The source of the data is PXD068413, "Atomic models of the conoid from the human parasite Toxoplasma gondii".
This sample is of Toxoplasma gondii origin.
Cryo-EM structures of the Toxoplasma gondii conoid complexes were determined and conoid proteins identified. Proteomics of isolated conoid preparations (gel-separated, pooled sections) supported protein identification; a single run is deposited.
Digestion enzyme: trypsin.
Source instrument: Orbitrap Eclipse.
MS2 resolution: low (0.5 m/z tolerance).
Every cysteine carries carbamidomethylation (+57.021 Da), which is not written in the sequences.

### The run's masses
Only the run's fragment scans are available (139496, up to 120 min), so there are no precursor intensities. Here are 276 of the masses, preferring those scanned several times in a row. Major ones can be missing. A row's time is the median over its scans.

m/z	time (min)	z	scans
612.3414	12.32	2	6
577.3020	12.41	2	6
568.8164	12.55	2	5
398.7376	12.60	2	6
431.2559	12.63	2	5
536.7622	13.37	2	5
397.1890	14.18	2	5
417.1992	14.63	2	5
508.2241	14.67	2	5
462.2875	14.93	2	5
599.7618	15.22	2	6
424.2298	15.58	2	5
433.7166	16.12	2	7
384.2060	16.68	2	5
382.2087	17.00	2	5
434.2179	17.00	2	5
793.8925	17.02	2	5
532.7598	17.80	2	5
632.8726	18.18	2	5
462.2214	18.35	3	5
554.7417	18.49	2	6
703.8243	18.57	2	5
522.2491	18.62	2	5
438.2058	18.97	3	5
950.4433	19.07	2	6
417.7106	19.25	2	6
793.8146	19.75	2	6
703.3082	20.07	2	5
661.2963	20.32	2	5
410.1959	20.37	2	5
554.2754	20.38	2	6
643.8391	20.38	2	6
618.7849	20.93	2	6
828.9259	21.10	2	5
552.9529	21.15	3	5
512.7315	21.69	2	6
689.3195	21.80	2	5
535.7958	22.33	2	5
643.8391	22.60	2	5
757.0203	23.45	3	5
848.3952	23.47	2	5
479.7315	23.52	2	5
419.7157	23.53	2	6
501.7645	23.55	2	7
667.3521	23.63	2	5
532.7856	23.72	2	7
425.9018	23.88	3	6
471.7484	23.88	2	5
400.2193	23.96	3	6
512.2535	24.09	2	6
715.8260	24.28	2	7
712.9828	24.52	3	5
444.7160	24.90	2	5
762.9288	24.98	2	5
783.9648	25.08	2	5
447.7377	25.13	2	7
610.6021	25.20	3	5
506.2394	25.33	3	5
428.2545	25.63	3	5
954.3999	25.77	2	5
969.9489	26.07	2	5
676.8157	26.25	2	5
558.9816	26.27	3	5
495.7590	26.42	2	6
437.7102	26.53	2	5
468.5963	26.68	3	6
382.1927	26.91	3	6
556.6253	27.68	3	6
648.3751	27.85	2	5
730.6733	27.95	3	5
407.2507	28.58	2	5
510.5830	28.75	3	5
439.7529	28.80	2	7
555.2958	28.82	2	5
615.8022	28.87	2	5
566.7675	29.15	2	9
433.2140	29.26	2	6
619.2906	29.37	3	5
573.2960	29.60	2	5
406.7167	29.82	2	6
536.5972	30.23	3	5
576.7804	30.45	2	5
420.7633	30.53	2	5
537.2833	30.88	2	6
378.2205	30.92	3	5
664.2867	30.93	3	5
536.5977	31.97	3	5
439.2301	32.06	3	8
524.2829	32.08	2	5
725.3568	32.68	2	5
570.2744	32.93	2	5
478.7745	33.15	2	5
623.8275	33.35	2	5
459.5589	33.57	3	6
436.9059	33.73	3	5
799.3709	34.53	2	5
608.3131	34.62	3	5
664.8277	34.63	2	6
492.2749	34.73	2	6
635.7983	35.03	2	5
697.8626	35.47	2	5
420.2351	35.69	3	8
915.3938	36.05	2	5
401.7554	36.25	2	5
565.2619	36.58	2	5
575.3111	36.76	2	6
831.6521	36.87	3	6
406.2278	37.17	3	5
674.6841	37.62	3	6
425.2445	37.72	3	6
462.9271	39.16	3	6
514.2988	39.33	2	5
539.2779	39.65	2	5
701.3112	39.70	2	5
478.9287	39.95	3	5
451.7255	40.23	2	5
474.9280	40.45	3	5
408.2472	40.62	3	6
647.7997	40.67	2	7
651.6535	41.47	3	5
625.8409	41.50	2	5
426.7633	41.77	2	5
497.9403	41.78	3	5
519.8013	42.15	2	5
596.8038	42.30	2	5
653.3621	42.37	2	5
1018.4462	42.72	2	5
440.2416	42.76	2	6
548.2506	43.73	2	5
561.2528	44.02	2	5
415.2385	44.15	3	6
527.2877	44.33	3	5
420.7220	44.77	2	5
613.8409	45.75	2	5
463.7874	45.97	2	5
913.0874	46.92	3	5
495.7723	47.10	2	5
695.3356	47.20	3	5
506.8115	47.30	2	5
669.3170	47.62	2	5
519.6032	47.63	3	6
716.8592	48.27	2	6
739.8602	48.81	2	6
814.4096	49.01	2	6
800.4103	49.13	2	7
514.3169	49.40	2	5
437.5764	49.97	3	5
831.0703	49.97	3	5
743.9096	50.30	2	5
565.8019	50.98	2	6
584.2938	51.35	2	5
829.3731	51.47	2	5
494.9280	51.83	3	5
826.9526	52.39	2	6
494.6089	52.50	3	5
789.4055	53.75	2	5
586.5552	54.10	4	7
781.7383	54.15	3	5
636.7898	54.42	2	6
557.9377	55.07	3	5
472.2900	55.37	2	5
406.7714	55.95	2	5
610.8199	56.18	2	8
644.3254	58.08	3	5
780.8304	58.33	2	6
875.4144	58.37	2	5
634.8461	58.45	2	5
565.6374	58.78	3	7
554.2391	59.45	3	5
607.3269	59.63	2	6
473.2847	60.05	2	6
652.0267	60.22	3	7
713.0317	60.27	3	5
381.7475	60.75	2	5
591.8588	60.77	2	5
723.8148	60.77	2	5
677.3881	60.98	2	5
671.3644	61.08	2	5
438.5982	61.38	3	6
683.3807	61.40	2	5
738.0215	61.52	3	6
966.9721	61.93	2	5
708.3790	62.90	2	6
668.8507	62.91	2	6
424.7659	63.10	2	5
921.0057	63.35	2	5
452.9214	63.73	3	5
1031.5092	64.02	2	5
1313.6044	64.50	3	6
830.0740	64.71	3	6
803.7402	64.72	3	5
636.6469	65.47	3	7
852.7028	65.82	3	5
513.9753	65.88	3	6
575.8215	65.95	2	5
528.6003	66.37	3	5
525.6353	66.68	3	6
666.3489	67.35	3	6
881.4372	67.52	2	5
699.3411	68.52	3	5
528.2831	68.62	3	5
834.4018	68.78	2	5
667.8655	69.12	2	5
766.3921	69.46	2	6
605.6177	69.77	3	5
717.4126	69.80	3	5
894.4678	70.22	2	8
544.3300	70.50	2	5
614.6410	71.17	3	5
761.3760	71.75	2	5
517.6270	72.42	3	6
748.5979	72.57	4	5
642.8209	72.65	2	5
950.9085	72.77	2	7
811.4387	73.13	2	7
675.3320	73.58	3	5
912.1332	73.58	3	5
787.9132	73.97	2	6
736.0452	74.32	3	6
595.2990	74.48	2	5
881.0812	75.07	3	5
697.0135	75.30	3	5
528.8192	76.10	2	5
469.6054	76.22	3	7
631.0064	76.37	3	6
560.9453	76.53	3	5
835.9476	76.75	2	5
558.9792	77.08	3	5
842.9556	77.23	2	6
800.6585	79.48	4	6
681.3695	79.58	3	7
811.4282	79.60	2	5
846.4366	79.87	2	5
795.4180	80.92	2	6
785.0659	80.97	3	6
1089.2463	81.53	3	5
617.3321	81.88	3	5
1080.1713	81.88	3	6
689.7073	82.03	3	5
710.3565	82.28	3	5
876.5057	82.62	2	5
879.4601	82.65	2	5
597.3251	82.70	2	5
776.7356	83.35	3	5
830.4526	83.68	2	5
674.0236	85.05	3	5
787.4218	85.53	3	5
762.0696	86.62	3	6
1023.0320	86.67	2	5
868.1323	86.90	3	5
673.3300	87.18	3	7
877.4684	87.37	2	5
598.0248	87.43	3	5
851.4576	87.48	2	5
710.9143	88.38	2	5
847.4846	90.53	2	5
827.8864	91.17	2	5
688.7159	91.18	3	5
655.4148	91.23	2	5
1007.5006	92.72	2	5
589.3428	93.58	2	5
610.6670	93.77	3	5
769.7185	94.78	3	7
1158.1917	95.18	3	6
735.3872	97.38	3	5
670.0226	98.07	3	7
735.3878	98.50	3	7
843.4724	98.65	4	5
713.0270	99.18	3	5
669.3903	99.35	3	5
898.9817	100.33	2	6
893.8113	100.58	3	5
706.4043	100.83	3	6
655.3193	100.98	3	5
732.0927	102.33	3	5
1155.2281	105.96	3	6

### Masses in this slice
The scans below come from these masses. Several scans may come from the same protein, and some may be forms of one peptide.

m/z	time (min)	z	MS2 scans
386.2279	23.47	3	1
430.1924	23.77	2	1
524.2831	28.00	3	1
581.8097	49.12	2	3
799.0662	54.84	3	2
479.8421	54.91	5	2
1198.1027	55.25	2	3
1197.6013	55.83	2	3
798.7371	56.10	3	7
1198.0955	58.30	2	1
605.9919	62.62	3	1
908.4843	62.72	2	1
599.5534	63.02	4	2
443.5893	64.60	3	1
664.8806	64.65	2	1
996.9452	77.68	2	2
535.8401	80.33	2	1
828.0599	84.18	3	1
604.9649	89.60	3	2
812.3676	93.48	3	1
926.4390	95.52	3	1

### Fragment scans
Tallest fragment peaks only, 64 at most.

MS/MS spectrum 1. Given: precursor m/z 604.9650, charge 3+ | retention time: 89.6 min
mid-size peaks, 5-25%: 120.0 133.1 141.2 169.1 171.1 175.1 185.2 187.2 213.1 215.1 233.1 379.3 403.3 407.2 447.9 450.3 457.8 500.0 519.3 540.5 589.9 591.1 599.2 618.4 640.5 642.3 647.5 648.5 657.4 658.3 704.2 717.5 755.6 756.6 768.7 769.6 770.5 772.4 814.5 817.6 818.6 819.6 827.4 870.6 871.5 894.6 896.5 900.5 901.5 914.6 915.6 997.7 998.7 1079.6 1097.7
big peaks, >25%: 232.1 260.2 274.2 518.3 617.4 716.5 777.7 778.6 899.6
Peaks accounted for: 175.1 y1 +R; 274.2 y2 +V; 403.3 y3 +E; 518.3 y4 +D; 617.4 y5 +V; 716.5 y6 +V; 817.6 y7 +T; 914.6 y8 +P; 457.8 y8^2; 647.5 y11^2 +D[+21.9819]LE; 704.2 y12^2 +L; 777.7 y13^2 +F; 260.2 b2 +CV; 407.2 b3 +F; 657.4 b5 +LD[+21.9819]; 770.5 b6 +L; 899.6 b7 +E; 450.3 b7^2; 1097.7 b9 +PT; 896.5 y8-18; 1079.6 b9-18; 540.5 b9-18^2; 589.9 b10-18^2; 133.1 a1; 232.1 a2; 379.3 a3; 120.0 imm. F; 519.3 y4+i; 618.4 y5+i; 717.5 y6+i; 900.5 b7+i; 915.6 y8+i
Possible peptides:
1. CVFLDLEPTVVDEVR and a sodium ion in place of a proton (+21.982 Da), position not fixed by the fragments	0.90

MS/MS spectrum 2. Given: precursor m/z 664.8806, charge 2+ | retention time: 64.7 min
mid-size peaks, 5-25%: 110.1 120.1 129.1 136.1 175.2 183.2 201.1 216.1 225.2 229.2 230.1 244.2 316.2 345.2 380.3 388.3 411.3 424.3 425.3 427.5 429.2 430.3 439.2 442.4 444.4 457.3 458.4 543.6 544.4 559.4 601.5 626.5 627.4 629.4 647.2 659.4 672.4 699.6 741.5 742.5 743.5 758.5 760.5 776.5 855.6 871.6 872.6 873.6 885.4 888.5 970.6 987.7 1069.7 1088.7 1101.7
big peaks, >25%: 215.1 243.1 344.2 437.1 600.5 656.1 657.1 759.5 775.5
Peaks accounted for: 175.2 y1 +R; 444.4 y3 +RI; 559.4 y4 +D; 672.4 y5 +L; 759.5 y6 +S; 380.3 y6^2; 872.6 y7 +L; 437.1 y7^2; 987.7 y8 +D; 600.5 y10^2 +IV; 243.1 b2 +EI; 457.3 b4 +VD; 885.4 b8; 427.5 y3-17; 741.5 y6-18; 970.6 y8-17; 225.2 b2-18; 439.2 b4-18; 215.1 a2; 429.2 a4; 629.4 a6; 742.5 y6-17 or a7; 656.1 precursor-18^2; 760.5 y6+i; 873.6 y7+i
Possible peptides:
1. EIVDLSLDRIR	0.99

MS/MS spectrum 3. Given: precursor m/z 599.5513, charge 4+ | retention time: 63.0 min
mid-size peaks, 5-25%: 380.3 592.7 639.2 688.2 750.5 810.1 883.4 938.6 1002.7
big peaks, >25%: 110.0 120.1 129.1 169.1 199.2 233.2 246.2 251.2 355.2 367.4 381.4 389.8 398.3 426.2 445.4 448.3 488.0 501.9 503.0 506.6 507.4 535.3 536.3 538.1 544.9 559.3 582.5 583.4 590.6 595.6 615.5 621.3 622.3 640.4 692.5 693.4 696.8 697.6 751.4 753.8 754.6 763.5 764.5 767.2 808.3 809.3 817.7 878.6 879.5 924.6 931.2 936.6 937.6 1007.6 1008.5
Peaks accounted for: 246.2 y2 +AR; 507.4 y4 +NF; 1008.5 y9; 697.6 y13^2; 817.7 y15^2 +QL; 931.2 y17^2 +PE; 251.2 b2 +HL; 398.3 b3 +F; 535.3 b4 +H; 381.4 b6^2 +PE; 445.4 b7^2 +Q; 1002.7 b8 +L; 501.9 b8^2; 506.6 b13^3; 544.9 b14^3 +D; 380.3 b3-18; 621.3 y17^3 or b11-18^2; 753.8 y14^2 or y20^3; 110.0 imm. H; 120.1 imm. F
Possible peptides:
1. HLFHPEQLISGKEDAAN[+0.9840]NFAR	0.60
2. HLFHPEQ[+0.9840]LISGKEDAANNFAR	0.20
3. HLFHPEQLISGKEDAANNFAR via the M+1 peak	0.05

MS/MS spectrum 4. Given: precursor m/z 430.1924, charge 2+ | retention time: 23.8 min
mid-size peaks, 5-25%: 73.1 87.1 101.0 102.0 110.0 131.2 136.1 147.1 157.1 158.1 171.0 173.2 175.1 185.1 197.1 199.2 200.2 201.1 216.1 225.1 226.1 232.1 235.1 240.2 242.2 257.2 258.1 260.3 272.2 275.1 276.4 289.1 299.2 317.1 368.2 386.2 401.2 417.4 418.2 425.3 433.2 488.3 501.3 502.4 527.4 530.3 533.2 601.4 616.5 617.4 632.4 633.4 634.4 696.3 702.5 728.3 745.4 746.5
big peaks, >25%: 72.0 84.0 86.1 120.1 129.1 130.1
Peaks accounted for: no ion series assigned
Possible peptides: none found

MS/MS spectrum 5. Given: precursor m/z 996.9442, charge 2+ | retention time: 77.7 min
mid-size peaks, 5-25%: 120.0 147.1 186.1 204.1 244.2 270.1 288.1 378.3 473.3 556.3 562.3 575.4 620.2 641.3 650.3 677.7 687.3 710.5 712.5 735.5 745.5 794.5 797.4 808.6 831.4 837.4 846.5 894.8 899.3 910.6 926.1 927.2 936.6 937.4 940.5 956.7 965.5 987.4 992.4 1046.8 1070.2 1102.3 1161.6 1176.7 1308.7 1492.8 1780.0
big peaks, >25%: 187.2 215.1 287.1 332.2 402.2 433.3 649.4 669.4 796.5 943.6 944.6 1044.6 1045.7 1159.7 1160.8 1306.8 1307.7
Peaks accounted for: 147.1 y1 +K; 204.1 y2 +G; 332.2 y4 +GA; 433.3 y5 +T; 562.3 y6 +E; 649.4 y7 +S; 796.5 y8 +F; 943.6 y9 +F; 1044.6 y10 +T; 1159.7 y11 +N[+0.9840]; 1306.8 y12 +F; 1492.8 y14 +DA; 215.1 b2 +TI; 687.3 b8; 669.4 b8-18; 187.2 a2; 244.2 a3; 473.3 a6; 120.0 imm. F; 650.3 y7+i; 797.4 y8+i; 944.6 y9+i; 1045.7 y10+i; 1160.8 y11+i; 1307.7 y12+i
Possible peptides:
1. TIGGGDDAFN[+0.9840]TFFSETGAGK	0.98

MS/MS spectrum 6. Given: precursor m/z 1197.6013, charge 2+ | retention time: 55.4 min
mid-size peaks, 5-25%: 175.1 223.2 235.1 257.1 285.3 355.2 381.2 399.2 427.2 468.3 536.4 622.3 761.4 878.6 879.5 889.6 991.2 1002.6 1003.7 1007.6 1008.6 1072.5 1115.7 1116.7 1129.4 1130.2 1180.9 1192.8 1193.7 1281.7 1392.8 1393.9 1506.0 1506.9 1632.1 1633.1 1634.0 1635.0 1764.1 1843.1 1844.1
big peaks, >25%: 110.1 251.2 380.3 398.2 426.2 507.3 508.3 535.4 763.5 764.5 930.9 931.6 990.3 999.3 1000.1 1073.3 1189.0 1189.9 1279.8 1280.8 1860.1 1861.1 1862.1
Peaks accounted for: 175.1 y1 +R; 507.3 y4 +NFA; 763.5 y7 +AAN; 878.6 y8 +D; 1007.6 y9 +E; 1192.8 y11 +GK; 1279.8 y12 +S; 1392.8 y13 +I; 1506.0 y14 +L; 1634.0 y15 +Q; 1860.1 y17 +PE; 930.9 y17^2; 999.3 y18^2 +H; 1072.5 y19^2 +F; 1129.4 y20^2 +L; 251.2 b2 +HL; 398.2 b3 +F; 535.4 b4 +H; 761.4 b6 +PE; 889.6 b7 +Q; 1002.6 b8 +L; 1115.7 b9 +I; 380.3 b3-18; 223.2 a2; 1189.0 precursor-18^2; 381.2 b3-18+i; 399.2 b3+i; 508.3 y4+i; 536.4 b4+i; 764.5 y7+i; 879.5 y8+i; 1003.7 b8+i; 1116.7 b9+i; 1193.7 y11+i; 1280.8 y12+i; 1393.9 y13+i; 1635.0 y15+i; 1861.1 y17+i
Possible peptides:
1. HLFHPEQLISGKEDAANNFAR	0.99

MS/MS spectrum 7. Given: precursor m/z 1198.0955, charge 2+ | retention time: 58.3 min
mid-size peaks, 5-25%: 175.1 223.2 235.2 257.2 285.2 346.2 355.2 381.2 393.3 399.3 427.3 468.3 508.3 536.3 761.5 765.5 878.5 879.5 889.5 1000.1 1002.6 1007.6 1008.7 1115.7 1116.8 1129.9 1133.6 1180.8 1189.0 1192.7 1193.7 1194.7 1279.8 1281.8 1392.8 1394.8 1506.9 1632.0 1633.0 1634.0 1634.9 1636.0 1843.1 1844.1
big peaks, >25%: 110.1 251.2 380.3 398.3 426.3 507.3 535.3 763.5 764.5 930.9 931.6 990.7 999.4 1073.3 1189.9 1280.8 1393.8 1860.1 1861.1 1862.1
Relative to scan 6, this peptide measures about 0.99 Da heavier. Shared peaks include that scan's b7, b8, b9, y1, y4, y17^2, y18^2 and y20^2.
Peaks accounted for: 175.1 y1 +R; 393.3 y3 +FA; 507.3 y4 +N; 764.5 y7 +AAN[+0.9840]; 879.5 y8 +D; 1008.7 y9 +E; 1193.7 y11 +GK; 1280.8 y12 +S; 1393.8 y13 +I; 1506.9 y14 +L; 1861.1 y17 +PEQ; 930.9 y17^2; 999.4 y18^2 +H; 1073.3 y19^2 +F; 1129.9 y20^2 +L; 251.2 b2 +HL; 398.3 b3 +F; 535.3 b4 +H; 761.5 b6 +PE; 889.5 b7 +Q; 1002.6 b8 +L; 1115.7 b9 +I; 1632.0 b14; 1843.1 y17-18; 380.3 b3-18; 223.2 a2; 1189.0 precursor-18^2; 381.2 b3-18+i; 399.3 b3+i; 508.3 y4+i; 536.3 b4+i; 765.5 y7+i; 1116.8 b9+i; 1194.7 y11+i; 1281.8 y12+i; 1394.8 y13+i; 1633.0 b14+i; 1844.1 y17-18+i; 1862.1 y17+i
Possible peptides:
1. HLFHPEQLISGKEDAAN[+0.9840]NFAR	0.75
2. HLFHPEQLISGKEDAANN[+0.9840]FAR	0.25

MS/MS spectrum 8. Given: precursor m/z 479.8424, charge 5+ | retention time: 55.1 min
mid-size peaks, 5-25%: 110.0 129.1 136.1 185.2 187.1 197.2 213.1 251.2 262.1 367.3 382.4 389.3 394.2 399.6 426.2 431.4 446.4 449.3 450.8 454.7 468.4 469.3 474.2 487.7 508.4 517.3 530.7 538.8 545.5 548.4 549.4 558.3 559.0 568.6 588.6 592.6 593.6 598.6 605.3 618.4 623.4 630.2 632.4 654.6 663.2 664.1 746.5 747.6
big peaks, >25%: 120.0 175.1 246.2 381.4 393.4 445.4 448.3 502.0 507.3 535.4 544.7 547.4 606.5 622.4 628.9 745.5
Compared with scan 6, this peptide measures about 0.99 Da heavier. Shared peaks include scan 6's b2, b4 and y1.
Peaks accounted for: 175.1 y1 +R; 246.2 y2 +A; 393.4 y3 +F; 622.4 y5 +NN[+0.9840]; 251.2 b2 +HL; 535.4 b4 +FH; 632.4 b5 +P; 381.4 b6^2 +E; 445.4 b7^2 +Q; 502.0 b8^2 +L; 544.7 b14^3; 605.3 y5-17; 517.3 b4-18; 507.3 a4; 394.2 y3+i; 623.4 y5+i
Possible peptides:
1. HLFHPEQLISGKEDAANN[+0.9840]FAR	0.70
2. HLFHPEQLISGKEDAAN[+0.9840]NFAR	0.25

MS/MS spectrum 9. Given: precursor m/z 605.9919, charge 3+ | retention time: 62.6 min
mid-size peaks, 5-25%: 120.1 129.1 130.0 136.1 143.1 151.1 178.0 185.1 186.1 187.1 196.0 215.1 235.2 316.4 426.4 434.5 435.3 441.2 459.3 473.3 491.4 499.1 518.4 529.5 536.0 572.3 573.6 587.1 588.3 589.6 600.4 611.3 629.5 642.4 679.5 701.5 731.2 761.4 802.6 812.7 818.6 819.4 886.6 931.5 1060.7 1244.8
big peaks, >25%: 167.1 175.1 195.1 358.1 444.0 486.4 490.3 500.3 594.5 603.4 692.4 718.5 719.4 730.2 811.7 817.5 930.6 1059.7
Peaks accounted for: 175.1 y1 +R; 490.3 y4 +SLD; 603.4 y5 +L; 718.5 y6 +D; 817.5 y7 +V; 930.6 y8 +I; 1059.7 y9 +E; 594.5 y10^2 +K; 1244.8 y11 +G; 679.5 y12^2 +I; 730.2 y13^2 +T; 811.7 y14^2 +Y; 195.1 b2 +GH; 358.1 b3 +Y; 459.3 b4 +T; 572.3 b5 +I; 629.5 b6 +G; 886.6 b8 +KE; 444.0 b8^2; 500.3 b9^2 +I; 473.3 y4-17; 441.2 b4-18; 611.3 b6-18; 167.1 a2; 600.4 precursor-18^3; 136.1 imm. Y; 491.4 y4+i; 719.4 y6+i; 818.6 y7+i; 931.5 y8+i; 1060.7 y9+i
Possible peptides:
1. GHYTIGKEIVDLSLDR	0.99

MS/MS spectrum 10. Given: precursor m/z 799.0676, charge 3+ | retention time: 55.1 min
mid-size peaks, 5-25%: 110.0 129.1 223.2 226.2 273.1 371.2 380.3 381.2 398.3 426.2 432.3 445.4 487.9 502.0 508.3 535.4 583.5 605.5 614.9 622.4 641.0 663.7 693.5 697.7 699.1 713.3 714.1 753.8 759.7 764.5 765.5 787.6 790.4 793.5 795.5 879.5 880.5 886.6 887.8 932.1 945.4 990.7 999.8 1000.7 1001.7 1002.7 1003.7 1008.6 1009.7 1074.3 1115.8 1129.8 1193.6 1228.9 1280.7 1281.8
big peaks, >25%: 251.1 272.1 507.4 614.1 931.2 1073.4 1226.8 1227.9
Relative to scan 6, the neutral mass is about 0.99 Da heavier. The peaks in common include scan 6's b3, b4, b8, b9, y4, y17^2, y18^2 and y20^2.
Peaks accounted for: 507.4 y4; 622.4 y5 +N[+0.9840]; 693.5 y6 +A; 764.5 y7 +A; 879.5 y8 +D; 1008.6 y9 +E; 1193.6 y11 +GK; 1280.7 y12 +S; 641.0 y12^2; 697.7 y13^2 +I; 931.2 y17^2; 999.8 y18^2 +H; 1073.4 y19^2 +F; 1129.8 y20^2 +L; 251.1 b2 +HL; 398.3 b3 +F; 535.4 b4 +H; 445.4 b7^2 +PEQ; 1002.7 b8 +L; 502.0 b8^2; 1115.8 b9 +I; 887.8 b16^2; 945.4 b17^2 +N[+0.9840]; 380.3 b3-18; 223.2 a2; 753.8 y20^3 or y14^2; 990.7 y18-18^2 or y9-18; 793.5 precursor-18^3; 508.3 y4+i; 765.5 y7+i; 880.5 y8+i; 1003.7 b8+i; 1009.7 y9+i; 1281.8 y12+i
Possible peptides:
1. HLFHPEQLISGKEDAAN[+0.9840]NFAR	0.65
2. HLFHPEQLISGKEDAANN[+0.9840]FAR	0.30

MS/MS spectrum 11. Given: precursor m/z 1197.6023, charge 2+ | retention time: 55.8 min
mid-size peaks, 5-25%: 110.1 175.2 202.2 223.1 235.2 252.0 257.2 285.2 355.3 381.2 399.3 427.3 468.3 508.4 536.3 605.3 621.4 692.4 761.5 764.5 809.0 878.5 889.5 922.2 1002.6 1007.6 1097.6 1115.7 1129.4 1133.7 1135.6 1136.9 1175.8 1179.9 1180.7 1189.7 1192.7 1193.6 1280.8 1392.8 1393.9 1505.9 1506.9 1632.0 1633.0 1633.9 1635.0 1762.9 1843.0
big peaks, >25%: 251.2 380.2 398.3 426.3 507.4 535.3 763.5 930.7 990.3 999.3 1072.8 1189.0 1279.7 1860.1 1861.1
Same precursor as scan 6 and at about the same time. Shared peaks include scan 6's y12, y13, y14, y17, y17^2, y18^2, y19^2 and y20^2.
Peaks accounted for: 175.2 y1 +R; 507.4 y4 +NFA; 621.4 y5 +N; 692.4 y6 +A; 763.5 y7 +A; 878.5 y8 +D; 1007.6 y9 +E; 1135.6 y10 +K; 1192.7 y11 +G; 1279.7 y12 +S; 1392.8 y13 +I; 1505.9 y14 +L; 1762.9 y16 +EQ; 1860.1 y17 +P; 930.7 y17^2; 999.3 y18^2 +H; 1072.8 y19^2 +F; 1129.4 y20^2 +L; 251.2 b2 +HL; 398.3 b3 +F; 535.3 b4 +H; 761.5 b6 +PE; 889.5 b7 +Q; 1002.6 b8 +L; 1115.7 b9 +I; 1632.0 b14; 1175.8 y11-17; 1843.0 y17-17; 990.3 y18-18^2; 380.2 b3-18; 1097.6 b9-18; 223.1 a2; 1189.0 precursor-18^2; 381.2 b3-18+i; 399.3 b3+i; 508.4 y4+i; 536.3 b4+i; 764.5 y7+i; 1193.6 y11+i; 1280.8 y12+i; 1393.9 y13+i; 1506.9 y14+i; 1633.0 b14+i; 1861.1 y17+i
Possible peptides:
1. HLFHPEQLISGKEDAANNFAR	0.99

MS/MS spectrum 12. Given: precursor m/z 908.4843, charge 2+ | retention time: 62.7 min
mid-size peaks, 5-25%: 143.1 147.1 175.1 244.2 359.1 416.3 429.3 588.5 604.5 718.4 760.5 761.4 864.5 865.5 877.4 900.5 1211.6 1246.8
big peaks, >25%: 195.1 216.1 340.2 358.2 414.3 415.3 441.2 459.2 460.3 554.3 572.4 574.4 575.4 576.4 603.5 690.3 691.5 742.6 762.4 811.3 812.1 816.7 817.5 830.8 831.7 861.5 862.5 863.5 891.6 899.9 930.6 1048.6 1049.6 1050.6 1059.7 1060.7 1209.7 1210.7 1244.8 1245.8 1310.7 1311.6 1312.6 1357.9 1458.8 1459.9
The same neutral mass as scan 9, in a different charge state and at about the same time. Shared peaks include scan 9's b5, y1, y5, y6, y7, y8, y9 and y11.
Peaks accounted for: 175.1 y1 +R; 603.5 y5; 718.4 y6 +D; 817.5 y7 +V; 930.6 y8 +I; 1059.7 y9 +E; 1244.8 y11 +GK; 1357.9 y12 +I; 1458.8 y13 +T; 195.1 b2 +GH; 358.2 b3 +Y; 459.2 b4 +T; 572.4 b5 +I; 340.2 b3-18; 441.2 b4-18; 554.3 b5-18; 359.1 b3+i; 604.5 y5+i; 1060.7 y9+i; 1245.8 y11+i; 1459.9 y13+i
Possible peptides:
1. GHYTIGKEIVDLSLDR	0.99

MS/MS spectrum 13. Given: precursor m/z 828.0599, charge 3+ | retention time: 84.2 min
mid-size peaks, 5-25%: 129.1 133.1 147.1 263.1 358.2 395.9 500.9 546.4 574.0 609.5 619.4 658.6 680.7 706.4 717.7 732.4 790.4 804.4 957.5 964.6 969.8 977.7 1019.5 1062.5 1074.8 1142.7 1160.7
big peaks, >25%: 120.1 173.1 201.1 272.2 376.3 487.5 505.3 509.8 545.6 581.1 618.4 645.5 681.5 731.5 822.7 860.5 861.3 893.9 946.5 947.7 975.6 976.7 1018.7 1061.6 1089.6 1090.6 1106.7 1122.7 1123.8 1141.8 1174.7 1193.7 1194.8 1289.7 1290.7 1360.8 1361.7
Peaks accounted for: 147.1 y1 +K; 376.3 y3 +TQ; 505.3 y4 +E; 618.4 y5 +L; 731.5 y6 +L; 860.5 y7 +E; 975.6 y8 +D; 1122.7 y9 +F; 1193.7 y10 +A; 1141.8 y19^2; 201.1 b2 +AE; 272.2 b3 +A; 946.5 b8; 1061.6 b9 +D; 1174.7 b10 +L; 1289.7 b11 +D; 645.5 b11^2; 1360.8 b12 +A; 680.7 b12^2; 358.2 y3-18; 957.5 y8-18; 173.1 a2; 120.1 imm. F; 619.4 y5+i; 732.4 y6+i; 947.7 b8+i; 976.7 y8+i; 1062.5 b9+i; 1123.8 y9+i; 1194.8 y10+i; 1290.7 b11+i; 1361.7 b12+i
Possible peptides:
1. AEAPYREEDLDAFDELLETQK	0.99

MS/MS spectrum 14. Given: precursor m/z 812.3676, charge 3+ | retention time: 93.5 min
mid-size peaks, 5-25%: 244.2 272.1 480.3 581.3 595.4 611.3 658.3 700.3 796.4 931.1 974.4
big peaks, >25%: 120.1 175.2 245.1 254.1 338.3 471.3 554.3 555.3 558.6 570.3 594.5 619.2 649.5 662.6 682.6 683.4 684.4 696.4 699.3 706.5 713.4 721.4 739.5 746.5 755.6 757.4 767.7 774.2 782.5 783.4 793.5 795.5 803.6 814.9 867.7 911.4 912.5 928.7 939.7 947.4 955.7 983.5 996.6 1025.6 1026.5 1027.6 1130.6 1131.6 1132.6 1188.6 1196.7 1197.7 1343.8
Peaks accounted for: 175.2 y1 +R; 338.3 y2 +Y; 554.3 y4 +ES; 683.4 y5 +E; 782.5 y6 +V; 911.4 y7 +E; 1026.5 y8 +D; 570.3 y9^2 +L; 1196.7 y10 +G; 1343.8 y11 +F; 272.1 b3 +GTL; 611.3 b11-18^2; 696.4 b13-18^2; 244.2 a3; 120.1 imm. F; 684.4 y5+i; 783.4 y6+i; 1027.6 y8+i; 1197.7 y10+i
Possible peptides:
1. GTLFETEADQFGLDEVEESYR	0.99

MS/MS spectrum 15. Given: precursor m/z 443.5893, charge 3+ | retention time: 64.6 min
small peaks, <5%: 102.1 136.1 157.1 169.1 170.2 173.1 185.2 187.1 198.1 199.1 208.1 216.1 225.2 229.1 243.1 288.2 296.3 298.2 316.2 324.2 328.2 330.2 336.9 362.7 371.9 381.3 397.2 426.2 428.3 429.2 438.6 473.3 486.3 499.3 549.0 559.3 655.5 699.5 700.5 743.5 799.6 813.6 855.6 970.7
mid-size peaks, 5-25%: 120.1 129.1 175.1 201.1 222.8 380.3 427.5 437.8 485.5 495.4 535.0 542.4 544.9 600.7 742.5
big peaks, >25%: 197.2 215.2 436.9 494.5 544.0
Same neutral mass as scan 2, at another charge and at about the same time. Shared peaks include that scan's b2, y1, y6^2, y7^2 and y10^2.
Peaks accounted for: 175.1 y1 +R; 288.2 y2 +I; 222.8 y3^2 +R; 336.9 y5^2 +LD; 380.3 y6^2 +S; 436.9 y7^2 +L; 494.5 y8^2 +D; 544.0 y9^2 +V; 600.7 y10^2 +I; 243.1 b2 +EI; 157.1 y1-18; 485.5 y8-18^2; 102.1 a1; 215.2 a2; 742.5 y6-17 or a7
Possible peptides:
1. EIVDLSLDRIR	0.99

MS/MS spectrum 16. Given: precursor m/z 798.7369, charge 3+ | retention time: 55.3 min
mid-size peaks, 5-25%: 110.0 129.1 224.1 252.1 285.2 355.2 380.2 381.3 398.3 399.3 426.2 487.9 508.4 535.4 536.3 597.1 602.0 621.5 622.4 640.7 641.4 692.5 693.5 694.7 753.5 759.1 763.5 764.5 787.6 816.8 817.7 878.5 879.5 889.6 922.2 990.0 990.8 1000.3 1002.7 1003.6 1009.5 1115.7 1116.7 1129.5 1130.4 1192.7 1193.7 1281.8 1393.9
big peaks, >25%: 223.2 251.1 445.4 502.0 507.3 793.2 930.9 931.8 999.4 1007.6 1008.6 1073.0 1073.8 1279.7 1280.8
Same neutral mass as scan 6, at another charge and at about the same time. Shared peaks include that scan's y8, y9, y11, y12, y17^2, y18^2, y19^2 and y20^2.
Peaks accounted for: 507.3 y4; 692.5 y6 +AN; 763.5 y7 +A; 878.5 y8 +D; 1007.6 y9 +E; 1192.7 y11 +GK; 597.1 y11^2; 1279.7 y12 +S; 640.7 y12^2; 753.5 y14^2 +LI; 930.9 y17^2 +PEQ; 999.4 y18^2 +H; 1073.0 y19^2 +F; 1129.5 y20^2 +L; 251.1 b2 +HL; 398.3 b3 +F; 535.4 b4 +H; 889.6 b7 +PEQ; 445.4 b7^2; 1002.7 b8 +L; 502.0 b8^2; 1115.7 b9 +I; 602.0 b10^2 +S; 694.7 b12^2 +GK; 759.1 b13^2 +E; 816.8 b14^2 +D; 990.0 y18-18^2; 380.2 b3-18; 223.2 a2; 621.5 y5 or b11-18^2; 793.2 precursor-18^3; 399.3 b3+i; 508.4 y4+i; 536.3 b4+i; 1003.6 b8+i
Possible peptides:
1. HLFHPEQLISGKEDAANNFAR	0.99

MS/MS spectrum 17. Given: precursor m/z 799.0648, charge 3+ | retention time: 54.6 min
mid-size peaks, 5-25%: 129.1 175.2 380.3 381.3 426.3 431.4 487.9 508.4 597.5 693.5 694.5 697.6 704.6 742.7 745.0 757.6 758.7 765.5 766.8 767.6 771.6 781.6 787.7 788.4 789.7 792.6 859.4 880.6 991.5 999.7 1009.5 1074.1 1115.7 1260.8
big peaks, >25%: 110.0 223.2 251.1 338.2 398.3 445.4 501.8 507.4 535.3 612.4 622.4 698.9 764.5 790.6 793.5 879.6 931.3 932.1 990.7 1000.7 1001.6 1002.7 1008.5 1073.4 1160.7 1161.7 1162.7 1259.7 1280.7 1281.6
Relative to scan 11, this peptide measures about 0.98 Da heavier. Recurring here: that scan's b2, b3, b4, b9, y1, y4 and y18^2.
Peaks accounted for: 175.2 y1 +R; 507.4 y4 +NFA; 622.4 y5 +N[+0.9840]; 693.5 y6 +A; 764.5 y7 +A; 879.6 y8 +D; 1008.5 y9 +E; 597.5 y11^2 +GK; 1280.7 y12 +S; 697.6 y13^2 +I; 931.3 y17^2; 999.7 y18^2 +H; 1073.4 y19^2 +F; 251.1 b2 +HL; 398.3 b3 +F; 535.3 b4 +H; 445.4 b7^2 +PEQ; 501.8 b8^2 +L; 1115.7 b9 +I; 1259.7 b11 +SG; 745.0 y14-18^2; 990.7 y18-18^2; 380.3 b3-18; 223.2 a2; 793.5 precursor-18^3; 110.0 imm. H; 508.4 y4+i; 765.5 y7+i; 880.6 y8+i; 1009.5 y9+i; 1260.8 b11+i; 1281.6 y12+i
Possible peptides:
1. HLFHPEQLISGKEDAAN[+0.9840]NFAR	0.85
2. HLFHPEQLISGKEDAANN[+0.9840]FAR	0.15

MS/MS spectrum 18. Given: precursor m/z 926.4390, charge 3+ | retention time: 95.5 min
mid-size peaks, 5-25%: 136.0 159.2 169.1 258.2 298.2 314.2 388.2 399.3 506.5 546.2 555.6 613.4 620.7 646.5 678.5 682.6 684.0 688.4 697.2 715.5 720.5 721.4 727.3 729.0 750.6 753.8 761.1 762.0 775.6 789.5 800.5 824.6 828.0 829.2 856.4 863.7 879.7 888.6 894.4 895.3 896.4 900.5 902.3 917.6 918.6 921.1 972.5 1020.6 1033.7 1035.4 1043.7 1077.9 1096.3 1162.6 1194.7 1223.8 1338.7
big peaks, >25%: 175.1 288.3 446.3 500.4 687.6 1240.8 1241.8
Peaks accounted for: 446.3 y4; 646.5 y6 +SL; 775.6 y7 +E; 1033.7 y9 +EE; 1162.6 y10 +E; 720.5 b7; 888.6 b9 +PA; 175.1 b2 or y1
Possible peptides:
1. SSVDFPSPAVSLLDAEEEEESLPSSR	0.85

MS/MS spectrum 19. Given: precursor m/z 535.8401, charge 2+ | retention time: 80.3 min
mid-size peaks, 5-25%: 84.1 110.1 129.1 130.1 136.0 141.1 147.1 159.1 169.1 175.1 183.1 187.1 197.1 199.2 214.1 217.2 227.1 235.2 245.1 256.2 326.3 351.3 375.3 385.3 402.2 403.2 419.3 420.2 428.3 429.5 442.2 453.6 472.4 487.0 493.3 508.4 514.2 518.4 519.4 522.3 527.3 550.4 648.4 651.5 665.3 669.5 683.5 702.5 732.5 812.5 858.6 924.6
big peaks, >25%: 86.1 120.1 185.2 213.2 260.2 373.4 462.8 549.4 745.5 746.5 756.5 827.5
Peaks accounted for: 175.1 y1 +R; 402.2 y4 +AVG; 549.4 y5 +F; 648.4 y6 +V; 745.5 y7 +P; 373.4 y7^2; 858.6 y8 +I; 213.2 b2 +VL; 326.3 b3 +I; 522.3 b5 +PV; 669.5 b6 +F; 385.3 y4-17; 651.5 b6-18; 185.2 a2; 86.1 imm. L/I; 120.1 imm. F; 746.5 y7+i
Possible peptides:
1. VLIPVFAVGR	0.99

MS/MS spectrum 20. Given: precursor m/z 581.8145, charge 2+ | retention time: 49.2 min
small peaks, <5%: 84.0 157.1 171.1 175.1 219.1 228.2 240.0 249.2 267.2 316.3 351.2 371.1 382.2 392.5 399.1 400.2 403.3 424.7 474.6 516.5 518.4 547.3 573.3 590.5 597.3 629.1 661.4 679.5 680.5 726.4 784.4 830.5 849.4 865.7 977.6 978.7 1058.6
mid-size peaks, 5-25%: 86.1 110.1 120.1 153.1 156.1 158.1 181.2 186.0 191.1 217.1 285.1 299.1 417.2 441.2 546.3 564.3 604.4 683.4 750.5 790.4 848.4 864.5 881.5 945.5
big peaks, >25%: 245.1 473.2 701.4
Peaks accounted for: 403.3 y4; 679.5 y6 +YL; 750.5 y7 +A; 864.5 y8 +N; 977.6 y9 +L; 186.0 b2 +NA; 299.1 b3 +L; 945.5 b9; 158.1 a2; 86.1 imm. L/I; 865.7 y8+i; 978.7 y9+i
Possible peptides:
1. NALNAYLNAAK	0.75

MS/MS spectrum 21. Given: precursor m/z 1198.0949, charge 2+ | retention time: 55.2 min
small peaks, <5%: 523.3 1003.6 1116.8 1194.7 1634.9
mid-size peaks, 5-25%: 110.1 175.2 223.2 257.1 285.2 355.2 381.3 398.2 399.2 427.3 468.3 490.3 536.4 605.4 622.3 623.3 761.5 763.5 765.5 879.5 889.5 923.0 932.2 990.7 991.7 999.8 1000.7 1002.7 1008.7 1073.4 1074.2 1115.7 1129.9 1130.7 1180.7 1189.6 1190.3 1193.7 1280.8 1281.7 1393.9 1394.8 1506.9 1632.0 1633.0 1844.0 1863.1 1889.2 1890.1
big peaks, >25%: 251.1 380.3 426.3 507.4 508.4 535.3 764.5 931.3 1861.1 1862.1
Same neutral mass as scan 17, in a different charge state. The peaks in common include scan 17's y5, y7, y8, y9, y12, y17^2, y18^2 and y19^2.
Peaks accounted for: 175.2 y1 +R; 507.4 y4 +NFA; 622.3 y5 +N[+0.9840]; 764.5 y7 +AA; 879.5 y8 +D; 1008.7 y9 +E; 1193.7 y11 +GK; 1280.8 y12 +S; 1393.9 y13 +I; 1506.9 y14 +L; 1634.9 y15 +Q; 1861.1 y17 +PE; 931.3 y17^2; 999.8 y18^2 +H; 1073.4 y19^2 +F; 1129.9 y20^2 +L; 251.1 b2 +HL; 398.2 b3 +F; 535.3 b4 +H; 761.5 b6 +PE; 889.5 b7 +Q; 1002.7 b8 +L; 1115.7 b9 +I; 1632.0 b14; 1889.2 b17 +AAN[+0.9840]; 490.3 y4-17; 605.4 y5-17; 1844.0 y17-17; 380.3 b3-18; 223.2 a2; 990.7 y18-18^2 or y9-18; 381.3 b3-18+i; 399.2 b3+i; 508.4 y4+i; 536.4 b4+i; 623.3 y5+i; 765.5 y7+i; 1003.6 b8+i; 1116.8 b9+i; 1194.7 y11+i; 1281.7 y12+i; 1394.8 y13+i; 1862.1 y17+i; 1890.1 b17+i
Possible peptides:
1. HLFHPEQLISGKEDAAN[+0.9840]NFAR	0.90

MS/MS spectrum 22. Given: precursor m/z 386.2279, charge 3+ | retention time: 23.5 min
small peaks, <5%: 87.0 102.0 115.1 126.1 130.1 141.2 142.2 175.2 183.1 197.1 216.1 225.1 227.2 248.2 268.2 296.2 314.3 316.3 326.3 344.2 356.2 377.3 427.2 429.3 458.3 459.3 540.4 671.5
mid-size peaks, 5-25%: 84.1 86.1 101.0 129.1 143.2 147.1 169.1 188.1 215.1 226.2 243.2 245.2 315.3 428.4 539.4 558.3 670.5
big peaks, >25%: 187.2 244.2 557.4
Peaks accounted for: no ion series assigned
Possible peptides: unidentified

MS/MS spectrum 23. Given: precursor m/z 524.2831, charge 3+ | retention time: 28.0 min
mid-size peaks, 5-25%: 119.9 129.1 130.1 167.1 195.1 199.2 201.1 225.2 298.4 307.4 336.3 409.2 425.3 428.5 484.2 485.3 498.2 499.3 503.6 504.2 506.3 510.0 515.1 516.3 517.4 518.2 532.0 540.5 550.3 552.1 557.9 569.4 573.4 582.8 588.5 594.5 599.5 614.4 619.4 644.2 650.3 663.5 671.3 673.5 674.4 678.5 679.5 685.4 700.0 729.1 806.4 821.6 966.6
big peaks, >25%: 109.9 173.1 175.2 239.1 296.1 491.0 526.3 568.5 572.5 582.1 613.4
Peaks accounted for: 175.2 y1 +R; 516.3 y4 +VIE; 613.4 y5 +P; 307.4 y5^2; 966.6 y8 +TDH; 582.1 y10^2 +PV; 491.0 y13^3 +HGI; 239.1 b2 +TH; 296.1 b3 +G; 409.2 b4 +I; 506.3 b5 +P; 109.9 imm. H; 614.4 y5+i
Possible peptides:
1. THGIPVTDHPVIER	0.99

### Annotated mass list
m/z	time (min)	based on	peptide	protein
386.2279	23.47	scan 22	unassigned	-
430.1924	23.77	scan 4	unassigned	-
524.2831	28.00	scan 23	THGIPVTDHPVIER	Sas10 C-terminal domain-containing protein (S8EQE2)
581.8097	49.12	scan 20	NALNAYLNAAK (uncertain)	Sas10 C-terminal domain-containing protein (S8EQE2), if the peptide is right
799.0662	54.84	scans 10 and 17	HLFHPEQLISGKEDAAN[+0.9840]NFAR (site uncertain)	Tubulin alpha chain (P10873)
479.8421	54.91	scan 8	HLFHPEQLISGKEDAANN[+0.9840]FAR (site uncertain)	Tubulin alpha chain (P10873)
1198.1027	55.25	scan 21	HLFHPEQLISGKEDAAN[+0.9840]NFAR	Tubulin alpha chain (P10873)
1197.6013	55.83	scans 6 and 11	HLFHPEQLISGKEDAANNFAR	Tubulin alpha chain (P10873)
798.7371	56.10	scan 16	HLFHPEQLISGKEDAANNFAR	Tubulin alpha chain (P10873)
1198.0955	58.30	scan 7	HLFHPEQLISGKEDAAN[+0.9840]NFAR (site uncertain)	Tubulin alpha chain (P10873)
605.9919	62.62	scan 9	GHYTIGKEIVDLSLDR	Tubulin alpha chain (P10873)
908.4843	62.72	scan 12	GHYTIGKEIVDLSLDR	Tubulin alpha chain (P10873)
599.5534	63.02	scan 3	HLFHPEQLISGKEDAAN[+0.9840]NFAR (modification uncertain)	Tubulin alpha chain (P10873)
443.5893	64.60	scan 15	EIVDLSLDRIR	Tubulin alpha chain (P10873)
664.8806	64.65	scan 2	EIVDLSLDRIR	Tubulin alpha chain (P10873)
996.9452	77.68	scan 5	TIGGGDDAFN[+0.9840]TFFSETGAGK	Tubulin alpha chain (P10873)
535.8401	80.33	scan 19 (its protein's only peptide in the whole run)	VLIPVFAVGR	Metallo-beta-lactamase domain-containing protein (S8F1R0) (rests on one peptide)
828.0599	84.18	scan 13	AEAPYREEDLDAFDELLETQK	Sas10 C-terminal domain-containing protein (S8EQE2)
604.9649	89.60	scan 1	CVFLDLEPTVVDEVR + a sodium ion in place of a proton (+21.982 Da) (site open)	Tubulin alpha chain (P10873)
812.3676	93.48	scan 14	GTLFETEADQFGLDEVEESYR	Sas10 C-terminal domain-containing protein (S8EQE2)
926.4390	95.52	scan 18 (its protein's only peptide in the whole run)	SSVDFPSPAVSLLDAEEEEESLPSSR	WD domain, G-beta repeat-containing protein (A0A125YL41) (rests on one peptide)

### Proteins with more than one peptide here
- Scans 1, 2, 3, 5, 6, 7, 8, 9, 10, 11, 12, 15, 16, 17 and 21: 5 peptides of Tubulin alpha chain (P10873). These scans cover residues 41-60, 65-79 and 85-123 of its 453 residues.
- Scans 13, 14 and 23: 3 peptides of Sas10 C-terminal domain-containing protein (TGME49_316900, S8EQE2). These scans cover residues 42-62, 337-350 and 680-700 of its 800 residues. Scan 20 may belong here too.